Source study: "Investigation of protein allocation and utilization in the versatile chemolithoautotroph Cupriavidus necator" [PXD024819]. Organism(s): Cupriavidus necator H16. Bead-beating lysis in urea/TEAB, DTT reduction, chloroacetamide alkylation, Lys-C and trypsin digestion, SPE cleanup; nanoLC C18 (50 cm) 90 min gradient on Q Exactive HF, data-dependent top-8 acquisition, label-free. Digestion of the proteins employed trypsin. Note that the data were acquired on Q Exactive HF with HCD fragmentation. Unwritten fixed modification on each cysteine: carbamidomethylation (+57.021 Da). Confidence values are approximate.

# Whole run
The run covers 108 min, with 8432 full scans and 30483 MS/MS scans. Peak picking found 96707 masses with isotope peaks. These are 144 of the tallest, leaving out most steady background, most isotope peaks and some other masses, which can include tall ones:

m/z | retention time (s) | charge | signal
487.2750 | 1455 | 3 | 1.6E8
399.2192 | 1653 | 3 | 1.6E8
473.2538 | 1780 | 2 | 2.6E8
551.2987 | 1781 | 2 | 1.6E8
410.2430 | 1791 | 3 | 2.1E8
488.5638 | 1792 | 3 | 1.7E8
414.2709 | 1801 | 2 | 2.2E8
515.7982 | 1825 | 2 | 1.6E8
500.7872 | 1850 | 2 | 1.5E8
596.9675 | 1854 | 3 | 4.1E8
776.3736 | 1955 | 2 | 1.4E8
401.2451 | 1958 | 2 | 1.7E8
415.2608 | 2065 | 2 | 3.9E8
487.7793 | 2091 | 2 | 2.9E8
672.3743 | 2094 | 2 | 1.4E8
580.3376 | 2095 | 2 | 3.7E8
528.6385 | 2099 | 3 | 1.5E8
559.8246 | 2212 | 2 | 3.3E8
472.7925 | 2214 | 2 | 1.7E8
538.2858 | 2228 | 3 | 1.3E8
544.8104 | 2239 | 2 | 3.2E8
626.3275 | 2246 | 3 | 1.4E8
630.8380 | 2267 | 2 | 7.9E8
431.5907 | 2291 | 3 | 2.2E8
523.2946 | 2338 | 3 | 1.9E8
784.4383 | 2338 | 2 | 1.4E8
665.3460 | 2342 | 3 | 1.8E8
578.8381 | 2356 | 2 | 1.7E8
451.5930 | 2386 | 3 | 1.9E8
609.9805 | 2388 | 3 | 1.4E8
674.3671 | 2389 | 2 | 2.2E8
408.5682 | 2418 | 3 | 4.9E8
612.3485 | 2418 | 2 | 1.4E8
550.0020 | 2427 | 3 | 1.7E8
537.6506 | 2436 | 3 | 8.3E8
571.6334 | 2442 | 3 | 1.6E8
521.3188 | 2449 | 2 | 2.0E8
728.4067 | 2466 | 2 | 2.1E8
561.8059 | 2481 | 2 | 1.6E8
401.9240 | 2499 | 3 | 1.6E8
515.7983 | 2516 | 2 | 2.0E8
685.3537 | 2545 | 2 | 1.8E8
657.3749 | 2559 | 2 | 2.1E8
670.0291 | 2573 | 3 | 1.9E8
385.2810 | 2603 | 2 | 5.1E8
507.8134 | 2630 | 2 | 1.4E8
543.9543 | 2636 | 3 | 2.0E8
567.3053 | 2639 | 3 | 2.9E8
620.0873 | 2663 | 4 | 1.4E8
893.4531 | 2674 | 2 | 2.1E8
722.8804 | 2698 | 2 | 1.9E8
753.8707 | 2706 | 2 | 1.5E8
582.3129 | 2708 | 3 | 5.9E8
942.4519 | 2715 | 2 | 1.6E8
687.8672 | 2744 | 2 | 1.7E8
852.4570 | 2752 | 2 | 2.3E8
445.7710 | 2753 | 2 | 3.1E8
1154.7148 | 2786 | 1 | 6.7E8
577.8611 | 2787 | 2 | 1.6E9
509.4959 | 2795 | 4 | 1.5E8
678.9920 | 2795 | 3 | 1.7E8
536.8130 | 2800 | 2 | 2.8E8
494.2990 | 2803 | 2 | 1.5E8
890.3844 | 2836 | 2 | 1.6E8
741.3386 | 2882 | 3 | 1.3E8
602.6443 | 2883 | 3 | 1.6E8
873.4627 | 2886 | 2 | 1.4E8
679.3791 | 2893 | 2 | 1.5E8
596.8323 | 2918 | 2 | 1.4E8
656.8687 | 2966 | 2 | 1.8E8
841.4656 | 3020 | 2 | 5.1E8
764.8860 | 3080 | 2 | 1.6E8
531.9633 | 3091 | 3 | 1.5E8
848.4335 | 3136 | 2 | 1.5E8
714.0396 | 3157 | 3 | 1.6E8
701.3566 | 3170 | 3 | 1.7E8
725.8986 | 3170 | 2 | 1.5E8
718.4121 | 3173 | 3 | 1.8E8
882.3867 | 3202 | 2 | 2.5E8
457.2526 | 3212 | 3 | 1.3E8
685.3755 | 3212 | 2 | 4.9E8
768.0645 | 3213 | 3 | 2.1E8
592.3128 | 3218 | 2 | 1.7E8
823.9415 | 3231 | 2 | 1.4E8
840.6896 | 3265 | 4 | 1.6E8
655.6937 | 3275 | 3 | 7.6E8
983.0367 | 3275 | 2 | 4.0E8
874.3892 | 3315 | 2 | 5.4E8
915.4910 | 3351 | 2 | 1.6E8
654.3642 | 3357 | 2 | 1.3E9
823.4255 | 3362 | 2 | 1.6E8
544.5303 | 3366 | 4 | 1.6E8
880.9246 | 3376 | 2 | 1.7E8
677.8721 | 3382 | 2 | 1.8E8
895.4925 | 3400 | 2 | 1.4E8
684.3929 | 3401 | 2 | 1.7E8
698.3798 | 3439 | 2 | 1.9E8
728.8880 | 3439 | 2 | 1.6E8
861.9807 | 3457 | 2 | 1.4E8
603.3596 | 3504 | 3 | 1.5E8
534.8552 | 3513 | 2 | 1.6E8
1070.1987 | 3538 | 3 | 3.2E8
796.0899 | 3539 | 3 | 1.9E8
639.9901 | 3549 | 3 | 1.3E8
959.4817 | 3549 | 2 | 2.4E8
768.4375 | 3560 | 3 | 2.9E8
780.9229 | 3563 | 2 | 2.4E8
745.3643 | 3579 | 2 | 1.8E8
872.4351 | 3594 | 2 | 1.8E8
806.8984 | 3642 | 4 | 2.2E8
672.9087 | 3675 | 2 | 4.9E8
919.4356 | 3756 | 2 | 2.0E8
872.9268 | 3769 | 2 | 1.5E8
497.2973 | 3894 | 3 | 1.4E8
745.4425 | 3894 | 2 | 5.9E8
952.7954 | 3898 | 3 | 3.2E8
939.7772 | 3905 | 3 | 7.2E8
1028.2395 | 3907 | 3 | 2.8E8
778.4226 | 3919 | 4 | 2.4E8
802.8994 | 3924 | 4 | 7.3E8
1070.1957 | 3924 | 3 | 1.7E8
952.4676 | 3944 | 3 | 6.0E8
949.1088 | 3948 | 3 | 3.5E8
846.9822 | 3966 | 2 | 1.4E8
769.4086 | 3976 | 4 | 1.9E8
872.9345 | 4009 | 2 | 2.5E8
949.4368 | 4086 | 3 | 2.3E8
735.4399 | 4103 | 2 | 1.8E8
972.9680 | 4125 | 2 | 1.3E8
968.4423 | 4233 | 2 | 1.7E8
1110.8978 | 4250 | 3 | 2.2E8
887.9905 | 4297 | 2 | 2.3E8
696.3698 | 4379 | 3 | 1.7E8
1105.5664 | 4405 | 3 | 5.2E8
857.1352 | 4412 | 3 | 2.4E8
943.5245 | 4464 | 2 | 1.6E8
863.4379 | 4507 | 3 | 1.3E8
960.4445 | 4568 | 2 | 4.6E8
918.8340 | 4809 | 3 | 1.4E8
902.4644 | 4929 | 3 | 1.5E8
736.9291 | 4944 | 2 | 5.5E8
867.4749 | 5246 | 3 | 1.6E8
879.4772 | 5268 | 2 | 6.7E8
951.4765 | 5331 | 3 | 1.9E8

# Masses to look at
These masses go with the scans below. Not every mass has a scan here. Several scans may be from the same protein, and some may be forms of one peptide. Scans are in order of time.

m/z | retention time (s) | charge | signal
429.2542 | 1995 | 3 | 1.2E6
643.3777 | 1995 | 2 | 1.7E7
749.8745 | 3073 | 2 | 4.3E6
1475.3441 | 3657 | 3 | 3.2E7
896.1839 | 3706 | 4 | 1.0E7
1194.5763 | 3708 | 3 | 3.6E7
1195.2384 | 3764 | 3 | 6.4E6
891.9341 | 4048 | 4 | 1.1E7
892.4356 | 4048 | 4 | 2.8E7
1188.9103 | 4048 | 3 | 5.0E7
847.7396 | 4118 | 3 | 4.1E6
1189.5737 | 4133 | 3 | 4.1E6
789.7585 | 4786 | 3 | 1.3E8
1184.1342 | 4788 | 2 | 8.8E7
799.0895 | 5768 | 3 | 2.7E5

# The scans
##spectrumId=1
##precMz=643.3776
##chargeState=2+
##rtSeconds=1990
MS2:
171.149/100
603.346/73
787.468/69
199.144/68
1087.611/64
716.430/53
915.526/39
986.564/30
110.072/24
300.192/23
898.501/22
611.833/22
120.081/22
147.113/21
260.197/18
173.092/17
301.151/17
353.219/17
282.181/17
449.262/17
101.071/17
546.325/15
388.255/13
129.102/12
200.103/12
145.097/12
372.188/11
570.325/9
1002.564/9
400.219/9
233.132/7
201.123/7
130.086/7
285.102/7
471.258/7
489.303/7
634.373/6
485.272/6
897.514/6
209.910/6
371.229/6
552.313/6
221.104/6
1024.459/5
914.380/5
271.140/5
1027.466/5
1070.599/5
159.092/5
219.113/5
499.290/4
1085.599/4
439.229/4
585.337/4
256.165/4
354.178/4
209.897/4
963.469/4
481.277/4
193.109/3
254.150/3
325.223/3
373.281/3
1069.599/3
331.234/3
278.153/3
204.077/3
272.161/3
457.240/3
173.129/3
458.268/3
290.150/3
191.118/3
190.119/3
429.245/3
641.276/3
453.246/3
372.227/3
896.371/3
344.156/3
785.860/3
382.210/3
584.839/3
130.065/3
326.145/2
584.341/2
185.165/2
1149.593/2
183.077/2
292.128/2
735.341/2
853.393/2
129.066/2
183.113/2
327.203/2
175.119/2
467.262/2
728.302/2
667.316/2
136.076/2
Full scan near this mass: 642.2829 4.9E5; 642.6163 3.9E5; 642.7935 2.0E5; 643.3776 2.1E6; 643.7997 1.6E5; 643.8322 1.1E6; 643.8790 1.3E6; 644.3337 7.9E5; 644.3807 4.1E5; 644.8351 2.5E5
Assignments:
  171.149 a(2)
  603.346 y(7)
  787.468 y(9)
  199.144 b(2)
  1087.611 y(12)
  716.430 y(8)
  915.526 y(10)
  986.564 y(11)
  300.192 b(3)
  898.501 b(10)
  147.113 y(1)
  260.197 y(2)
  173.092 int(TA)
  301.151 int(TAQ)
  353.219 b(4)-H2O
  282.181 b(3)-H2O
  449.262 y(10)-H2O(2+)
  101.071 imm Q
  546.325 y(6)
  388.255 y(4)
  129.102 y(1)-H2O
  200.103 int(AQ)
  145.097 int(TA-CO)
  372.188 int(TAQA)
  570.325 b(6)
  400.219 int(VTAQ)
  201.123 int(VT)
  130.086 y(1)-NH3
  489.303 y(5)
  634.373 p-H2O(2+)
  485.272 y(11)-NH3(2+)
  897.514 y(10)-H2O
  371.229 b(4)
  552.313 b(6)-H2O
  271.140 int(AQA)
  499.290 b(5)
  585.337 y(7)-H2O
  481.277 b(5)-H2O
  254.150 int(VTA-H2O)
  1069.599 y(12)-H2O
  331.234 y(3)
  272.161 int(VTA)
  173.129 int(VT-CO)
  458.268 y(10)(2+)
  584.839 y(13)-H2O(2+)
  129.066 int(GA)
  183.113 int(VT-H2O)
Possible sequences:
1) VVTAQALGGTGALK: 99%
From: Aminotransferase (tyrB1, Q0KCH9)
Probable second peptide in the scan: HM(+15.99)VQESWLLK (2+), giving b(2) 285.102, y(3) 373.281, b(5) 641.276, b(6) 728.302, b(7) 914.380, y(8) 1002.564, b(8) 1027.466, y(9) 1149.593

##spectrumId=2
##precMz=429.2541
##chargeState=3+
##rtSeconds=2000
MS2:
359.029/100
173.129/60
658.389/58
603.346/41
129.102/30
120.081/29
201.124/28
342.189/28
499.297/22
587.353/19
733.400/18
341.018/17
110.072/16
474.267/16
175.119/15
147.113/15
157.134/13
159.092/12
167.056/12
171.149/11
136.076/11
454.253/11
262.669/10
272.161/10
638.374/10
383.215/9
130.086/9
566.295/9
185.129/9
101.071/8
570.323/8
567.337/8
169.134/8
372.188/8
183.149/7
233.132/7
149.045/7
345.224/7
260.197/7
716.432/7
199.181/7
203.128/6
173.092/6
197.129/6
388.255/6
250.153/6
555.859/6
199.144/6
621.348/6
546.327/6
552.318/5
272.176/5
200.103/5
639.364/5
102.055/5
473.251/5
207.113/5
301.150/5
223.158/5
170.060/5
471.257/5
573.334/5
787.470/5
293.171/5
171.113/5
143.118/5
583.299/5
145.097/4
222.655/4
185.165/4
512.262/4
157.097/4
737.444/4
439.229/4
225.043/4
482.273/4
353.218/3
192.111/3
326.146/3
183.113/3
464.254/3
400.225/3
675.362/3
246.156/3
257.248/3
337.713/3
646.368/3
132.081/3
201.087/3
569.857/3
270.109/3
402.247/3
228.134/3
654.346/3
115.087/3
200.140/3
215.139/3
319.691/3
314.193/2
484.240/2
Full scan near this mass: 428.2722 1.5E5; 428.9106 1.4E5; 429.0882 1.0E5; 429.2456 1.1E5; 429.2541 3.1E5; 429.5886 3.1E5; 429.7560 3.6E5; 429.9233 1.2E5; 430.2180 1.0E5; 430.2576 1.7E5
The same neutral mass as scan 1, in a different charge state and at about the same time. Shared peaks include scan 1's b(6), y(1), y(2), y(4), y(6), y(7), y(8) and y(9).
Assignments:
  603.346 y(7)
  129.102 y(1)-H2O
  147.113 y(1)
  171.149 a(2)
  130.086 y(1)-NH3
  101.071 imm Q
  570.323 b(6)
  260.197 y(2)
  716.432 y(8)
  388.255 y(4)
  199.144 b(2)
  546.327 y(6)
  552.318 b(6)-H2O
  787.470 y(9)
  293.171 y(7)-H2O(2+)
  353.218 b(4)-H2O
Possible sequences:
1) VVTAQALGGTGALK: 99%
From: Aminotransferase (tyrB1, Q0KCH9)
Probable second peptide in the scan: SLALEVAR (2+), giving y(1) 175.119, b(2) 201.124, y(2) 246.156, b(3) 272.161, y(3) 345.224, y(4) 474.267, y(5) 587.353, y(6) 658.389

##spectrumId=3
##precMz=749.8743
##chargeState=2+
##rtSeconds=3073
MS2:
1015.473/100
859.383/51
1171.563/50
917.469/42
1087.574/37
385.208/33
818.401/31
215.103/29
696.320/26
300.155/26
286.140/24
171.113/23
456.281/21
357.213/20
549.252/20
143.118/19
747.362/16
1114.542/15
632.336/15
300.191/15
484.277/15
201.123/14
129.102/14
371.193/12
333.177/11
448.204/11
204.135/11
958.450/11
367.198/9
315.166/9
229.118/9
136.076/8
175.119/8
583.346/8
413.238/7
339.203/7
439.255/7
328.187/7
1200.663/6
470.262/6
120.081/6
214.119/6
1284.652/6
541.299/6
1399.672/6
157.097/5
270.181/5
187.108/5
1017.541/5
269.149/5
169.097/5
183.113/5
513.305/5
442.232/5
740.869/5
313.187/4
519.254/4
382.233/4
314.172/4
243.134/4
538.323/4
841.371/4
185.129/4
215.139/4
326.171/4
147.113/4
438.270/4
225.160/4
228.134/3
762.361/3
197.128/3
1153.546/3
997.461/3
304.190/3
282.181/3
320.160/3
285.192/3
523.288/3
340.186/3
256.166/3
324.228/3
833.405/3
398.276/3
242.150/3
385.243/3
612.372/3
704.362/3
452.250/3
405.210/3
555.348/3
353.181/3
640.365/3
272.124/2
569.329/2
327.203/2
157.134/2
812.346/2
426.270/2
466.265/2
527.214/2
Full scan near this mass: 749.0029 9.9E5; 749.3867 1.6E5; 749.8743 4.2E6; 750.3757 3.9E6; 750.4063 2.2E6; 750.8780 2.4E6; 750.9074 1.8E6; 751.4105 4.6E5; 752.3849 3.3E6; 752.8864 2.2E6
Assignments:
  1015.473 y(9)
  859.383 y(7)
  1171.563 y(11)
  385.208 b(4)
  215.103 b(2)
  696.320 y(6)
  286.140 int(N(+0.98)LG)
  171.113 int(LG)
  456.281 a(5)
  357.213 a(4)
  549.252 y(5)
  143.118 int(LG-CO)
  1114.542 y(10)
  300.191 a(3)
  484.277 b(5)
  201.123 int(N(+0.98)L-CO)
  129.102 y(1)-H2O
  333.177 y(3)
  448.204 y(4)
  204.135 y(2)
  958.450 y(8)
  367.198 b(4)-H2O
  315.166 y(3)-H2O
  229.118 int(N(+0.98)L)
  136.076 imm Y
  328.187 b(3)
  120.081 imm F
  214.119 int(GVG)
  1284.652 y(12)
  541.299 b(6)
  1399.672 y(13)
  157.097 int(GV)
  270.181 int(LGV)
  187.108 a(2)
  513.305 a(6)
  740.869 p-H2O(2+)
  313.187 int(GVGV)
  841.371 y(7)-H2O
  147.113 y(1)
  1153.546 y(11)-H2O
  997.461 y(9)-H2O
  320.160 int(GVY)
  523.288 b(6)-H2O
  256.166 int(VGV)
  612.372 a(7)
  640.365 b(7)
  327.203 int(LGVG)
  466.265 b(5)-H2O
  527.214 int(YFTD)
Possible sequences:
1) VN(+0.98)LGVGVYFTDEGK: 99%
From: Aminotransferase (tyrB1, Q0KCH9)

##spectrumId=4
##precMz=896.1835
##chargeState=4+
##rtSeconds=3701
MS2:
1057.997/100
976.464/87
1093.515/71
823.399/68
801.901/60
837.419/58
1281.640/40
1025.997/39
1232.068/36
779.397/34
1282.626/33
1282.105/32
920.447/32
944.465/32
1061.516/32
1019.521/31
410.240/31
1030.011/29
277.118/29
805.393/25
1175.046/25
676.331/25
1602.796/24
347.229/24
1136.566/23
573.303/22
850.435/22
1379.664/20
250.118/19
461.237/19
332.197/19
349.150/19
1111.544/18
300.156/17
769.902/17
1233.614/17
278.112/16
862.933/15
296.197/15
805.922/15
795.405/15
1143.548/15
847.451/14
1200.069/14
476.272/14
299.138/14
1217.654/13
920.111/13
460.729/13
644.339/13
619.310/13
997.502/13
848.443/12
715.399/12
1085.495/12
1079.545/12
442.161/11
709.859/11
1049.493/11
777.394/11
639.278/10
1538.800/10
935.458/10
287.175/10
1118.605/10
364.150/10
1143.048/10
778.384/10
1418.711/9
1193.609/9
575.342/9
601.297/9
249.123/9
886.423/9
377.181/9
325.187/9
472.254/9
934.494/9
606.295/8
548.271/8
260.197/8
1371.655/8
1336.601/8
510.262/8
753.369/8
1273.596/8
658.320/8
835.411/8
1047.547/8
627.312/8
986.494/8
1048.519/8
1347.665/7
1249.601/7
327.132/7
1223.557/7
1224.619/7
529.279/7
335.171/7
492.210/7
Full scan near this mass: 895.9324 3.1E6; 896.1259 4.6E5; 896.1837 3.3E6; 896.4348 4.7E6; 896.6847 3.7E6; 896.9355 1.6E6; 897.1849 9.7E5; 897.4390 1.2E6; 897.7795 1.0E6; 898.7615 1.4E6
Assignments:
  1057.997 y(19)(2+)
  976.464 y(18)(2+)
  1093.515 y(20)(2+)
  823.399 b(8)
  801.901 y(15)(2+)
  837.419 y(16)(2+)
  1281.640 y(12)
  1025.997 y(19)-CH4SO(2+)
  1232.068 y(22)(2+)
  779.397 y(7)
  920.447 b(9)
  944.465 y(18)-CH4SO(2+)
  1061.516 y(20)-CH4SO(2+)
  1019.521 b(10)
  410.240 int(PVVN)
  277.118 int(FE)
  805.393 b(8)-H2O
  1175.046 y(21)(2+)
  676.331 b(7)
  1602.796 y(15)
  347.229 y(3)
  573.303 int(PVVNY)
  850.435 y(8)
  1379.664 y(25)(2+)
  250.118 int(NY-CO)
  461.237 b(4)
  332.197 b(3)
  349.150 int(NYA)
  1111.544 y(10)
  769.902 y(15)-CH4SO(2+)
  278.112 int(NY)
  296.197 int(PVV)
  795.405 a(8)
  1143.548 y(21)-CH4SO(2+) M+1
  1200.069 y(22)-CH4SO(2+)
  476.272 y(4)
  299.138 int(YY-CO)
  1217.654 y(12)-CH4SO
  920.111 y(25)(3+)
  644.339 int(PVVNYA)
  619.310 b(6)
  997.502 y(9)
  715.399 y(7)-CH4SO
  442.161 int(YYD)
  709.859 y(13)(2+)
  1049.493 y(19)-NH3(2+)
  1538.800 y(15)-CH4SO
  364.150 int(FES)
  1143.048 y(21)-CH4SO(2+)
  1418.711 y(13)
  575.342 y(5)
  601.297 b(6)-H2O
  249.123 int(FE-CO)
  886.423 y(17)-NH3(2+)
  377.181 int(VNY)
  606.295 int(PSHGLN)
  548.271 b(5)
  260.197 y(2)
  753.369 y(14)(2+)
  658.320 b(7)-H2O
  1047.547 y(10)-CH4SO
  1347.665 y(25)-CH4SO(2+)
  327.132 int(YY)
  1223.557 y(22)-NH3(2+)
  1224.619 y(11)
Possible sequences:
1) ALFESAGFPVVNYAYYDAPSHGLNFAGM(+15.99)VESLK selected as M+1: 99%
From: Aminotransferase (tyrB1, Q0KCH9)

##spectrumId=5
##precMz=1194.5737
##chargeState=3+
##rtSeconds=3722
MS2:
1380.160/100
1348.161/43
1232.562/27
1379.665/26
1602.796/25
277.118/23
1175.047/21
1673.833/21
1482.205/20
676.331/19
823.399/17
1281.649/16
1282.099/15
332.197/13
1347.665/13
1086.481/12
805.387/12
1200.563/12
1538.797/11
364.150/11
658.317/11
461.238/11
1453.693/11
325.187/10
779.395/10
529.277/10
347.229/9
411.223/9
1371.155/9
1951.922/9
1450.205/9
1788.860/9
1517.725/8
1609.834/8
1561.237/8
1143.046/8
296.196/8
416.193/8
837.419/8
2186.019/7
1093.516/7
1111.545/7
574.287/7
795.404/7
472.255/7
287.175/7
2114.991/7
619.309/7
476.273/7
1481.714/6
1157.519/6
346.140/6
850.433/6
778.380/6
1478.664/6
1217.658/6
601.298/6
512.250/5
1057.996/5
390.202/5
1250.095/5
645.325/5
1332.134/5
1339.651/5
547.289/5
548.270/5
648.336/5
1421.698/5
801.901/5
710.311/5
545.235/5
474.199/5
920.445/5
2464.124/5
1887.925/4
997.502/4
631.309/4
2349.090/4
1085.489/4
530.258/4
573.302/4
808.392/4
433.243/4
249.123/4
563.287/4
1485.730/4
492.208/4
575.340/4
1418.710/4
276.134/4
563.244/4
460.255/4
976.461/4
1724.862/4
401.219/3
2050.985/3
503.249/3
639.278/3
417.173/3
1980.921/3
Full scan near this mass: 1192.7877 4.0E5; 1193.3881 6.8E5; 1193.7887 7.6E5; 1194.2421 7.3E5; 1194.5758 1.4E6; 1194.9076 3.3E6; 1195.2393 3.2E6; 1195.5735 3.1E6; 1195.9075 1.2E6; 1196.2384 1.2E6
Assignments:
  1380.160 y(25)(2+)
  1348.161 y(25)-CH4SO(2+)
  1232.562 y(22)(2+)
  1379.665 b(13)-NH3
  1602.796 y(15)
  277.118 int(FE)
  1175.047 y(21)(2+)
  1673.833 y(16)
  1482.205 y(27)(2+)
  676.331 b(7)
  823.399 b(8)
  1281.649 y(12)
  1282.099 y(23)(2+)
  332.197 b(3)
  805.387 b(8)-H2O
  1200.563 y(22)-CH4SO(2+)
  1538.797 y(15)-CH4SO
  364.150 int(FES)
  658.317 b(7)-H2O
  461.238 b(4)
  1453.693 y(26)(2+)
  779.395 y(7)
  347.229 y(3)
  411.223 int(PVVN(+0.98))
  1371.155 y(25)-H2O(2+)
  1951.922 y(18)
  1450.205 y(27)-CH4SO(2+)
  1788.860 y(17)
  1517.725 y(28)(2+)
  1609.834 y(16)-CH4SO
  1561.237 y(29)(2+)
  1143.046 y(21)-CH4SO(2+)
  296.196 int(PVV)
  837.419 y(16)(2+)
  2186.019 y(20)
  1093.516 y(20)(2+)
  1111.545 y(10)
  574.287 int(PVVN(+0.98)Y)
  795.404 a(8)
  2114.991 y(19)
  619.309 b(6)
  476.273 y(4)
  346.140 int(FES-H2O)
  850.433 y(8)
  1217.658 y(12)-CH4SO
  601.298 b(6)-H2O
  1057.996 y(19)(2+)
  390.202 y(7)(2+)
  1250.095 y(23)-CH4SO(2+)
  645.325 int(PVVN(+0.98)YA)
  548.270 b(5)
  648.336 a(7)
  1421.698 y(26)-CH4SO(2+)
  801.901 y(15)(2+)
  920.445 b(9)
  2464.124 y(22)
  1887.925 y(18)-CH4SO
  997.502 y(9)
  2349.090 y(21)
  530.258 b(5)-H2O
  433.243 a(4)
  249.123 int(FE-CO)
  1485.730 y(28)-CH4SO(2+)
  575.340 y(5)
  1418.710 y(13)
  276.134 int(AGF)
  976.461 y(18)(2+)
  1724.862 y(17)-CH4SO
  401.219 int(GFPV)
  2050.985 y(19)-CH4SO
Possible sequences:
1) ALFESAGFPVVN(+0.98)YAYYDAPSHGLNFAGM(+15.99)VESLK: 99%
From: Aminotransferase (tyrB1, Q0KCH9)

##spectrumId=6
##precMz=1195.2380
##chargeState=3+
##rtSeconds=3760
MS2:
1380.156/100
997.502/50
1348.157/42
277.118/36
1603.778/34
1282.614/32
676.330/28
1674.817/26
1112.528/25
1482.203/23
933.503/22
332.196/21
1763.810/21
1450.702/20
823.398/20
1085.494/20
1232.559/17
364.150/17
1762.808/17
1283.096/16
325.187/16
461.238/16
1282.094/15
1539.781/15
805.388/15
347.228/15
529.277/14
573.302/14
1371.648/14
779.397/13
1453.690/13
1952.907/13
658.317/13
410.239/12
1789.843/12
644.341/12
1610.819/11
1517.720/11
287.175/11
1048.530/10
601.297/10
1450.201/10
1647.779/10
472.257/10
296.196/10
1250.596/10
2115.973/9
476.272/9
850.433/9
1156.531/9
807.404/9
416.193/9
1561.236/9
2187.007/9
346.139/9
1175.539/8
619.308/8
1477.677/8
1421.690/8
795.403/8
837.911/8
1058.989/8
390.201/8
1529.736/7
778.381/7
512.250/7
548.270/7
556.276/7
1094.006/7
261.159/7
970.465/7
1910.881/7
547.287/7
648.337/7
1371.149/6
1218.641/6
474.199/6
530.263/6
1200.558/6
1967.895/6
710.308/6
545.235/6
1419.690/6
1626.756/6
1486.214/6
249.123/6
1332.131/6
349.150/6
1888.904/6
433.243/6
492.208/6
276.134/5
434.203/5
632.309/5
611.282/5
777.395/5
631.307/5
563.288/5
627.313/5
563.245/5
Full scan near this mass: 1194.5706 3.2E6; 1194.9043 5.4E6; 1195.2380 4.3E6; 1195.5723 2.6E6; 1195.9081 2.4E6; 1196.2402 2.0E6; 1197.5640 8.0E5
Assignments:
  1380.156 y(25)(2+)
  997.502 y(9)
  1348.157 y(25)-CH4SO(2+)
  277.118 int(FE)
  1603.778 y(15)
  676.330 b(7)
  1674.817 y(16)
  1112.528 y(10)
  1482.203 y(27)(2+)
  933.503 y(9)-CH4SO
  332.196 b(3)
  1450.702 y(27)-CH4SO(2+) M+1
  823.398 b(8)
  1085.494 y(20)-NH3(2+)
  1232.559 y(22)(2+)
  364.150 int(FES)
  461.238 b(4)
  1282.094 y(23)(2+)
  1539.781 y(15)-CH4SO
  805.388 b(8)-H2O
  347.228 y(3)
  573.302 int(PVVNY)
  1371.648 y(25)-NH3(2+)
  779.397 y(7)
  1453.690 y(26)(2+)
  1952.907 y(18)
  658.317 b(7)-H2O
  410.239 int(PVVN)
  1789.843 y(17)
  644.341 int(PVVNYA)
  1610.819 y(16)-CH4SO
  1517.720 y(28)(2+)
  1048.530 y(10)-CH4SO
  601.297 b(6)-H2O
  1450.201 y(27)-CH4SO(2+)
  296.196 int(PVV)
  2115.973 y(19)
  476.272 y(4)
  850.433 y(8)
  1561.236 y(29)(2+)
  2187.007 y(20)
  346.139 int(FES-H2O)
  1175.539 y(21)(2+)
  619.308 b(6)
  1421.690 y(26)-CH4SO(2+)
  795.403 a(8)
  837.911 y(16)(2+)
  390.201 y(7)(2+)
  548.270 b(5)
  1094.006 y(20)(2+)
  261.159 int(LF)
  648.337 a(7)
  1371.149 y(25)-H2O(2+)
  1218.641 y(12)-CH4SO
  530.263 b(5)-H2O
  1200.558 y(22)-CH4SO(2+)
  1419.690 y(13)
  249.123 int(FE-CO)
  349.150 int(NYA)
  1888.904 y(18)-CH4SO
  433.243 a(4)
  276.134 int(AGF)
Possible sequences:
1) ALFESAGFPVVNYAYYDAPSHGLN(+0.98)FAGM(+15.99)VESLK selected as M+2: 90%
From: Aminotransferase (tyrB1, Q0KCH9)

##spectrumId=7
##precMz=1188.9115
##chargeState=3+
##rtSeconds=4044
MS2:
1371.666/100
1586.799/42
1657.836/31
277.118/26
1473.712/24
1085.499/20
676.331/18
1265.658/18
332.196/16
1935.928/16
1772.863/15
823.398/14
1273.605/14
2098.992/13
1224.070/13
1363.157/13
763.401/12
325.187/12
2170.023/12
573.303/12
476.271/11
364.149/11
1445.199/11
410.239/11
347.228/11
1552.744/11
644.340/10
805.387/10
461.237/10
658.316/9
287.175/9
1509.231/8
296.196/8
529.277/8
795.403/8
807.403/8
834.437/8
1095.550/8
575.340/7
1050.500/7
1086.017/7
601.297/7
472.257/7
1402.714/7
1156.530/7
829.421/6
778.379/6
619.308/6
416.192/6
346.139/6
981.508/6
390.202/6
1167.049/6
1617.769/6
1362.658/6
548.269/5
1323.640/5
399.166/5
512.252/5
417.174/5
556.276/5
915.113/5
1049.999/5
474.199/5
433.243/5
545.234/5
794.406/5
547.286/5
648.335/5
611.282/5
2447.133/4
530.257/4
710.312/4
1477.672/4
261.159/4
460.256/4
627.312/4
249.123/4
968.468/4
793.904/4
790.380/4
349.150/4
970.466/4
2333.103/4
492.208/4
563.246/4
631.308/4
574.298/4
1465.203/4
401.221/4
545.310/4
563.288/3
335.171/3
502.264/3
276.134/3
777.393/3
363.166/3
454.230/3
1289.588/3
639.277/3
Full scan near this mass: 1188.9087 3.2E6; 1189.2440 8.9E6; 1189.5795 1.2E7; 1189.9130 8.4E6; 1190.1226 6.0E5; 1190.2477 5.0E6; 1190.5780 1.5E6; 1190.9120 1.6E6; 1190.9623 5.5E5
Relative to scan 5, the neutral mass is about 16.99 Da lighter. Recurring here: scan 5's b(4), b(5), b(6), b(7), b(8), y(3), y(4) and y(5). Moved by the same mass, divided by the ion's charge: scan 5's y(22) to 2447.133, y(22)(2+) to 1224.070, y(23)(2+) to 1273.605, y(25)(2+) to 1371.666, y(26)(2+) to 1445.199.
Assignments:
  1371.666 y(25)(2+)
  1586.799 y(15)
  1657.836 y(16)
  277.118 int(FE)
  1473.712 y(27)(2+)
  676.331 b(7)
  1265.658 y(12)
  332.196 b(3)
  1935.928 y(18)
  1772.863 y(17)
  823.398 b(8)
  1273.605 y(23)(2+)
  2098.992 y(19)
  1224.070 y(22)(2+)
  1363.157 y(25)-NH3(2+)
  763.401 y(7)
  2170.023 y(20)
  573.303 int(PVVNY)
  476.271 y(4)
  364.149 int(FES)
  1445.199 y(26)(2+)
  410.239 int(PVVN)
  347.228 y(3)
  1552.744 y(29)(2+)
  644.340 int(PVVNYA)
  805.387 b(8)-H2O
  461.237 b(4)
  658.316 b(7)-H2O
  1509.231 y(28)(2+)
  296.196 int(PVV)
  795.403 a(8)
  834.437 y(8)
  1095.550 y(10)
  575.340 y(5)
  1050.500 y(19)(2+) M+1
  601.297 b(6)-H2O
  1402.714 y(13)
  829.421 y(16)(2+)
  619.308 b(6)
  346.139 int(FES-H2O)
  981.508 y(9)
  390.202 int(LFE)
  1167.049 y(21)(2+)
  1362.658 y(25)-H2O(2+)
  548.269 b(5)
  1049.999 y(19)(2+)
  433.243 a(4)
  794.406 y(15)(2+) M+1
  648.335 a(7)
  2447.133 y(22)
  530.257 b(5)-H2O
  261.159 int(LF)
  249.123 int(FE-CO)
  968.468 y(18)(2+)
  793.904 y(15)(2+)
  349.150 int(NYA)
  2333.103 y(21)
  1465.203 y(27)-NH3(2+)
  401.221 int(GFPV)
  276.134 int(AGF)
  363.166 int(SAGF)
Possible sequences:
1) ALFESAGFPVVNYAYYDAPSHGLNFAGMVESLK: 99%
From: Aminotransferase (tyrB1, Q0KCH9)

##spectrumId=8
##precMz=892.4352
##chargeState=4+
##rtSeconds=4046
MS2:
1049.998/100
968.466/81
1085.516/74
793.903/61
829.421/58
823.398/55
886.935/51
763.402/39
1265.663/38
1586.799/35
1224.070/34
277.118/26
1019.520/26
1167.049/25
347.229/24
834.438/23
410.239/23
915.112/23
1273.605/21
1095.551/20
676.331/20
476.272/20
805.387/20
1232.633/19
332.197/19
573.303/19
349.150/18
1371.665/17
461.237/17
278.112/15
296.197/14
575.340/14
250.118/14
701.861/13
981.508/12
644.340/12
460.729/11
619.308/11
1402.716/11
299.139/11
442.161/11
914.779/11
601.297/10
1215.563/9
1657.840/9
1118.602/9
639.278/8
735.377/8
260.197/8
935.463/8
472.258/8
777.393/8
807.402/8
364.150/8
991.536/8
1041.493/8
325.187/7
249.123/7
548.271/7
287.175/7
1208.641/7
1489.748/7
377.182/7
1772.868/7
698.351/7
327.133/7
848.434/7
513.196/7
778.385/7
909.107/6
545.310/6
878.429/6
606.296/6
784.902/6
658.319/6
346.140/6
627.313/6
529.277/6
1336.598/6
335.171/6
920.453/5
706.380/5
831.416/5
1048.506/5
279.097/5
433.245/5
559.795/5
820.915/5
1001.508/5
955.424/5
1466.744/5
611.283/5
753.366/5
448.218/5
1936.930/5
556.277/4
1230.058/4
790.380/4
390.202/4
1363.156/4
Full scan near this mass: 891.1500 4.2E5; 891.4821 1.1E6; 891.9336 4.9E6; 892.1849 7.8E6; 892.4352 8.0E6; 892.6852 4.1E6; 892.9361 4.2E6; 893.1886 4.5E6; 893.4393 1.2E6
Assignments:
  1049.998 y(19)(2+)
  968.466 y(18)(2+)
  1085.516 y(20)(2+)
  793.903 y(15)(2+)
  829.421 y(16)(2+)
  823.398 b(8)
  886.935 y(17)(2+)
  763.402 y(7)
  1265.663 y(12)
  1586.799 y(15)
  1224.070 y(22)(2+)
  277.118 int(FE)
  1019.520 b(10)
  1167.049 y(21)(2+)
  347.229 y(3)
  834.438 y(8)
  410.239 int(PVVN)
  915.112 y(25)(3+) M+1
  1273.605 y(23)(2+)
  1095.551 y(10)
  676.331 b(7)
  476.272 y(4)
  805.387 b(8)-H2O
  1232.633 b(12)
  332.197 b(3)
  573.303 int(PVVNY)
  349.150 int(NYA)
  1371.665 y(25)(2+)
  461.237 b(4)
  278.112 int(NY)
  296.197 int(PVV)
  575.340 y(5)
  250.118 int(NY-CO)
  701.861 y(13)(2+)
  981.508 y(9)
  644.340 int(PVVNYA)
  619.308 b(6)
  1402.716 y(13)
  299.139 int(YY-CO)
  442.161 int(YYD)
  914.779 y(25)(3+)
  601.297 b(6)-H2O
  1215.563 y(22)-NH3(2+)
  1657.840 y(16)
  260.197 y(2)
  364.150 int(FES)
  1041.493 y(19)-NH3(2+)
  249.123 int(FE-CO)
  548.271 b(5)
  1208.641 y(11)
  1489.748 y(14)
  377.182 int(VNY)
  1772.868 y(17)
  327.133 int(YY)
  513.196 int(AYYD)
  878.429 y(17)-NH3(2+)
  606.296 int(PSHGLN)
  784.902 y(15)-H2O(2+)
  658.319 b(7)-H2O
  346.140 int(FES-H2O)
  920.453 b(9)
  706.380 y(6)
  279.097 int(YD)
  433.245 a(4)
  820.915 y(16)-NH3(2+)
  1001.508 b(10)-H2O
  1466.744 b(14)
  448.218 int(VNYA)
  390.202 int(LFE)
  1363.156 y(25)-NH3(2+)
Possible sequences:
1) ALFESAGFPVVNYAYYDAPSHGLNFAGMVESLK selected as M+2: 99%
From: Aminotransferase (tyrB1, Q0KCH9)

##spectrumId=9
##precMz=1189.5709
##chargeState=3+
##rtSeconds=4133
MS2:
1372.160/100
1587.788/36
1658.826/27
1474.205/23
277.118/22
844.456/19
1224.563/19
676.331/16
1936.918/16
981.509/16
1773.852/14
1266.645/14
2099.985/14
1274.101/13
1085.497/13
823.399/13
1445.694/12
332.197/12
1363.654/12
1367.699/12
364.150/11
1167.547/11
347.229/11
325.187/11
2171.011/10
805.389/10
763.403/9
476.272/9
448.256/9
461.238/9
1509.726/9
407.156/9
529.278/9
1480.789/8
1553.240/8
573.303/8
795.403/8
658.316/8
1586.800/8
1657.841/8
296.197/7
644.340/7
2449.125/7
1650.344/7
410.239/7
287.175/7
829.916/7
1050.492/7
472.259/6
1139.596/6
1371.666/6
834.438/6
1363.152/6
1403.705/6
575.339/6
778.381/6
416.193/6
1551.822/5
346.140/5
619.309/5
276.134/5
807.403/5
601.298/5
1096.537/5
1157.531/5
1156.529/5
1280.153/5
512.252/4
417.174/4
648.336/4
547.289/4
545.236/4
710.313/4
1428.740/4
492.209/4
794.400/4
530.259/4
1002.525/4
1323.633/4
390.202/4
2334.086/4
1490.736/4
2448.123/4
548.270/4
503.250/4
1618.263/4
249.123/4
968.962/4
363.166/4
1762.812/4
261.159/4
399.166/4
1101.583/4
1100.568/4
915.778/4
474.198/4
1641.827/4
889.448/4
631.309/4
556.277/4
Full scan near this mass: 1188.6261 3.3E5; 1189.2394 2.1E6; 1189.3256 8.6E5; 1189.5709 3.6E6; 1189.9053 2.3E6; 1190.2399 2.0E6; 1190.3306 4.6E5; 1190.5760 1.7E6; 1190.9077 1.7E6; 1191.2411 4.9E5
Assignments:
  1372.160 y(25)(2+)
  1587.788 y(15)
  1658.826 y(16)
  1474.205 y(27)(2+)
  277.118 int(FE)
  1224.563 y(22)(2+)
  676.331 b(7)
  1936.918 y(18)
  981.509 y(9)
  1773.852 y(17)
  1266.645 y(12)
  2099.985 y(19)
  1274.101 y(23)(2+)
  823.399 b(8)
  1445.694 y(26)(2+)
  332.197 b(3)
  1363.654 y(25)-NH3(2+)
  364.150 int(FES)
  1167.547 y(21)(2+)
  347.229 y(3)
  2171.011 y(20)
  805.389 b(8)-H2O
  763.403 y(7)
  476.272 y(4)
  461.238 b(4)
  1509.726 y(28)(2+)
  1553.240 y(29)(2+)
  573.303 int(PVVNY)
  795.403 a(8)
  658.316 b(7)-H2O
  296.197 int(PVV)
  644.340 int(PVVNYA)
  2449.125 y(22) M+1
  410.239 int(PVVN)
  829.916 y(16)(2+)
  1050.492 y(19)(2+)
  834.438 y(8)
  1363.152 y(25)-H2O(2+)
  1403.705 y(13)
  575.339 y(5)
  346.140 int(FES-H2O)
  619.309 b(6)
  276.134 int(AGF)
  601.298 b(6)-H2O
  1096.537 y(10)
  648.336 a(7)
  794.400 y(15)(2+)
  530.259 b(5)-H2O
  1323.633 y(24)(2+)
  390.202 int(LFE)
  2334.086 y(21)
  1490.736 y(14)
  2448.123 y(22)
  548.270 b(5)
  249.123 int(FE-CO)
  968.962 y(18)(2+)
  363.166 int(SAGF)
  261.159 int(LF)
Possible sequences:
1) ALFESAGFPVVNYAYYDAPSHGLN(+0.98)FAGMVESLK selected as M+1: 90%
From: Aminotransferase (tyrB1, Q0KCH9)

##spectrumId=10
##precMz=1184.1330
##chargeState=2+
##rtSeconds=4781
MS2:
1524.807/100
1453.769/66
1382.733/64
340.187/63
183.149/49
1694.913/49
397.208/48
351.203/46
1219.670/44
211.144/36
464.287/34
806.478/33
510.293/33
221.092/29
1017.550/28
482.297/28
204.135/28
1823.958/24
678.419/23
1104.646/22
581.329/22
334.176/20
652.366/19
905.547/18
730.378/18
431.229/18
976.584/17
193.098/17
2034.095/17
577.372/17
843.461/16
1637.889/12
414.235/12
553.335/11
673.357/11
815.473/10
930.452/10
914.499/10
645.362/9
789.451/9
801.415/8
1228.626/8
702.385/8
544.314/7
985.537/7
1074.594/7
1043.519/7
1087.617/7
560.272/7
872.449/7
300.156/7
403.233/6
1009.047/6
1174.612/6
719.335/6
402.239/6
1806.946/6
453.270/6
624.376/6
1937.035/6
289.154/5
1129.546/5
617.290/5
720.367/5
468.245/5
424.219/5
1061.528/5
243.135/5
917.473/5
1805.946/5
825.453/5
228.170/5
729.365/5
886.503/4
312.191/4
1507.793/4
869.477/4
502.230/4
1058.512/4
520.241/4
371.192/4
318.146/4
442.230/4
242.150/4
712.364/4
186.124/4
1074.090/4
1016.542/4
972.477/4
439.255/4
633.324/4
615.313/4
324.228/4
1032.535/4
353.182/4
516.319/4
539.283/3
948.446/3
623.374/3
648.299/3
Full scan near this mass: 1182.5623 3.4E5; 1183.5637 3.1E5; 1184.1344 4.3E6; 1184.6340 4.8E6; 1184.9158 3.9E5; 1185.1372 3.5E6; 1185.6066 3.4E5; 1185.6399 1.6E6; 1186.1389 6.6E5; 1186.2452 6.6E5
Assignments:
  1524.807 y(14)
  1453.769 y(13)
  1382.733 y(12)
  340.187 int(PIE)
  183.149 int(LP-CO)
  1694.913 y(16)
  397.208 int(PIEG)
  351.203 y(3)
  1219.670 y(11)
  211.144 int(LP)
  464.287 y(4)
  806.478 y(7)
  510.293 int(PIEGI)
  221.092 b(2)
  1017.550 y(19)(2+)
  204.135 y(2)
  1823.958 y(17)
  678.419 y(6)
  1104.646 y(10)
  581.329 int(PIEGIA)
  334.176 b(3)
  905.547 y(8)
  730.378 b(7)
  431.229 b(4)
  976.584 y(9)
  193.098 a(2)
  2034.095 y(19)
  577.372 y(5)
  843.461 b(8)
  1637.889 y(15)
  673.357 b(6)
  815.473 a(8)
  914.499 b(9)
  645.362 a(6)
  789.451 y(7)-NH3
  702.385 a(7)
  544.314 b(5)
  985.537 b(10)
  1074.594 y(20)(2+) M+1
  1087.617 y(10)-NH3
  300.156 int(IEG)
  403.233 a(4)
  1806.946 y(17)-H2O M+1
  453.270 int(LPIE)
  1937.035 y(18)
  243.135 int(IE)
  1805.946 y(17)-H2O
  825.453 b(8)-H2O
  886.503 a(9)
  1507.793 y(14)-NH3
  371.192 int(EGIA)
  242.150 int(GIA)
  712.364 b(7)-H2O
  186.124 y(2)-H2O
  1074.090 y(20)(2+)
  324.228 int(LPI)
  516.319 a(5)
Possible sequences:
1) GYLPIEGIAAYDQAVQTLLFGK: 99%
From: Aminotransferase (tyrB1, Q0KCH9)

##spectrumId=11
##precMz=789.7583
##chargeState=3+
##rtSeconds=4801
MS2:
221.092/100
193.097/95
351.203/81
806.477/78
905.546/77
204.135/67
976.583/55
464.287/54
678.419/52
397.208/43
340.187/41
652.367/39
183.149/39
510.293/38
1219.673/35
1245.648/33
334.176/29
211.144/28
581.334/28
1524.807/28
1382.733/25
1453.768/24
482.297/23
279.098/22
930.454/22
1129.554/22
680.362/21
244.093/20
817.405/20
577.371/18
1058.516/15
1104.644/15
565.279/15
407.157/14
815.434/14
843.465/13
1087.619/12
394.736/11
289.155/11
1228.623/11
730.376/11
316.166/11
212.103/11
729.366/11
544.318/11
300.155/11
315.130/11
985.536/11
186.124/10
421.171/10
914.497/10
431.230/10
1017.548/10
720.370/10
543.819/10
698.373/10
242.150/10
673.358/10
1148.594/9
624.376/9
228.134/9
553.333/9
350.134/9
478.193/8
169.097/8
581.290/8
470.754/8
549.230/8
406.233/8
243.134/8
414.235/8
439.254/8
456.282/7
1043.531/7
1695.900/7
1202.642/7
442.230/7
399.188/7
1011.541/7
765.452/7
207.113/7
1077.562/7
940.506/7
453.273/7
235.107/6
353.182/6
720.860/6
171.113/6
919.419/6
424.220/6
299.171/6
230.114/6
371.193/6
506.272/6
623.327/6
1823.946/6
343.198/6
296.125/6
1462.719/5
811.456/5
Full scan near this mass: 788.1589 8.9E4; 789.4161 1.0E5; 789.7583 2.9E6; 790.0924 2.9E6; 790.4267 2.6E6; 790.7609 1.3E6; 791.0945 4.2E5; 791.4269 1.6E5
The same neutral mass as scan 10, in a different charge state and at about the same time. Recurring here: scan 10's y(9), y(10), y(11), y(12), y(13), y(14), y(17) and y(19)(2+).
Assignments:
  221.092 b(2)
  193.097 a(2)
  351.203 y(3)
  806.477 y(7)
  905.546 y(8)
  204.135 y(2)
  976.583 y(9)
  464.287 y(4)
  678.419 y(6)
  397.208 int(PIEG)
  340.187 int(PIE)
  183.149 int(LP-CO)
  510.293 int(PIEGI)
  1219.673 y(11)
  334.176 b(3)
  211.144 int(LP)
  1524.807 y(14)
  1382.733 y(12)
  1453.768 y(13)
  279.098 int(YD)
  244.093 int(DQ)
  577.371 y(5)
  1104.644 y(10)
  407.157 int(YDQ)
  843.465 b(8)
  1087.619 y(10)-NH3
  394.736 y(7)-H2O(2+)
  730.376 b(7)
  316.166 b(3)-H2O
  212.103 int(QT-H2O)
  544.318 b(5)
  300.155 int(IEG)
  315.130 int(DQA)
  985.536 b(10)
  186.124 y(2)-H2O
  421.171 int(AAYD)
  914.497 b(9)
  431.230 b(4)
  1017.548 y(19)(2+)
  543.819 y(10)-H2O(2+)
  242.150 int(GIA)
  673.358 b(6)
  1148.594 b(11)
  228.134 int(VQ)
  350.134 int(AYD)
  478.193 int(AYDQ)
  243.134 int(IE)
  456.282 int(QTLL)
  1202.642 y(11)-NH3
  207.113 int(AY-CO)
  453.273 y(8)(2+)
  235.107 int(AY)
  171.113 int(GI)
  299.171 int(QAV)
  230.114 int(QT)
  371.193 int(EGIA)
  1823.946 y(17)
  343.198 int(QTL)
  1462.719 b(14)
Possible sequences:
1) GYLPIEGIAAYDQAVQTLLFGK: 99%
From: Aminotransferase (tyrB1, Q0KCH9)

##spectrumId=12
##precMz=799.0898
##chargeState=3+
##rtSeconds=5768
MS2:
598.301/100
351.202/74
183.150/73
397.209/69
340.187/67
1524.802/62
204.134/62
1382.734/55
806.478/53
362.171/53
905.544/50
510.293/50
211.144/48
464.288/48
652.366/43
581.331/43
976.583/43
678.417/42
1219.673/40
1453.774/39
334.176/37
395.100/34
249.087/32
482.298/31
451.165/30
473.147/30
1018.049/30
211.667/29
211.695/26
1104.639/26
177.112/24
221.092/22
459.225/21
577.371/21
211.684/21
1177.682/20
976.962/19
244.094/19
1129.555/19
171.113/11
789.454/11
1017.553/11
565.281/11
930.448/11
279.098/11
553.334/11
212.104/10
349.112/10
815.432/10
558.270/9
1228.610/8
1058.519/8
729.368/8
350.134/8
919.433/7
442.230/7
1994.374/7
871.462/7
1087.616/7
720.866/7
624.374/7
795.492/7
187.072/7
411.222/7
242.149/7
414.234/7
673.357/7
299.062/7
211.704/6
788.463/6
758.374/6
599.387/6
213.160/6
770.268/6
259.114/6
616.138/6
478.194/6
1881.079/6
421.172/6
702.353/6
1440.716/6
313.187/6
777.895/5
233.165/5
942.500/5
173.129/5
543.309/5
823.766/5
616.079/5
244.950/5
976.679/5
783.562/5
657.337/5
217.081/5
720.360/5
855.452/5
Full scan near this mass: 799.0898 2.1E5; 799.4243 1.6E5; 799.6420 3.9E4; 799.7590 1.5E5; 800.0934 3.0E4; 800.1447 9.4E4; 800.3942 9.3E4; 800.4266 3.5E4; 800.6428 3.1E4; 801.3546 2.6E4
Compared with scan 11, this peptide measures about 27.99 Da heavier. The peaks in common include scan 11's y(8), y(9), y(10), y(11), y(12), y(13), y(14) and y(19)(2+). Shifted by that mass: scan 11's b(2) to 249.087, b(3) to 362.171, b(4) to 459.225, b(7) to 758.374, b(8) to 871.462.
Assignments:
  351.202 y(3)
  183.150 int(LP-CO)
  397.209 int(PIEG)
  340.187 int(PIE)
  1524.802 y(14)
  204.134 y(2)
  1382.734 y(12)
  806.478 y(7)
  362.171 b(3)
  905.544 y(8)
  510.293 int(PIEGI)
  211.144 int(LP)
  464.288 y(4)
  581.331 int(PIEGIA)
  976.583 y(9)
  678.417 y(6)
  1219.673 y(11)
  1453.774 y(13)
  334.176 a(3)
  249.087 b(2)
  1104.639 y(10)
  221.092 a(2)
  459.225 b(4)
  577.371 y(5)
  244.094 int(DQ)
  171.113 int(GI)
  789.454 y(7)-NH3
  1017.553 y(19)(2+)
  279.098 int(YD)
  350.134 int(AYD)
  871.462 b(8)
  1087.616 y(10)-NH3
  187.072 int(EG)
  242.149 int(GIA)
  788.463 y(7)-H2O
  758.374 b(7)
  478.194 int(AYDQ)
  421.172 int(AAYD)
  313.187 int(GIAA)
  942.500 b(9)
Possible sequences:
1) (+27.99)-GYLPIEGIAAYDQAVQTLLFGK: 75%
From: Aminotransferase (tyrB1, Q0KCH9), if the peptide is right

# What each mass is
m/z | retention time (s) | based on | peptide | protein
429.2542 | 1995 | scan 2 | VVTAQALGGTGALK | tyrB1
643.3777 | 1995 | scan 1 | VVTAQALGGTGALK | tyrB1
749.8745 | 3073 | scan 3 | VN(+0.98)LGVGVYFTDEGK | tyrB1
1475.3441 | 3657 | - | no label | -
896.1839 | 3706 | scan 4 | ALFESAGFPVVNYAYYDAPSHGLNFAGM(+15.99)VESLK selected as M+1 | tyrB1
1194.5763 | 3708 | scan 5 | ALFESAGFPVVN(+0.98)YAYYDAPSHGLNFAGM(+15.99)VESLK | tyrB1
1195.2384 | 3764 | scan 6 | ALFESAGFPVVNYAYYDAPSHGLN(+0.98)FAGM(+15.99)VESLK selected as M+2 | tyrB1
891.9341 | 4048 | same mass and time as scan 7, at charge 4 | ALFESAGFPVVNYAYYDAPSHGLNFAGMVESLK | tyrB1
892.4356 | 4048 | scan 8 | ALFESAGFPVVNYAYYDAPSHGLNFAGMVESLK selected as M+2 | tyrB1
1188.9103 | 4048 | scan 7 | ALFESAGFPVVNYAYYDAPSHGLNFAGMVESLK | tyrB1
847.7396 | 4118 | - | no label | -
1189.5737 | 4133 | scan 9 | ALFESAGFPVVNYAYYDAPSHGLN(+0.98)FAGMVESLK selected as M+1 | tyrB1
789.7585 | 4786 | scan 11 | GYLPIEGIAAYDQAVQTLLFGK | tyrB1
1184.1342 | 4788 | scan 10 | GYLPIEGIAAYDQAVQTLLFGK | tyrB1
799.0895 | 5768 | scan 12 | (+27.99)-GYLPIEGIAAYDQAVQTLLFGK (uncertain) | tyrB1, if the peptide is right

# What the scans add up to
- Scans 1, 2, 3, 4, 5, 6, 7, 8, 9, 10 and 11: 4 peptides of Aminotransferase (tyrB1, Q0KCH9). These scans cover residues 31-44, 66-87, 97-110 and 137-169 of its 398 residues. Scan 12 may belong here too.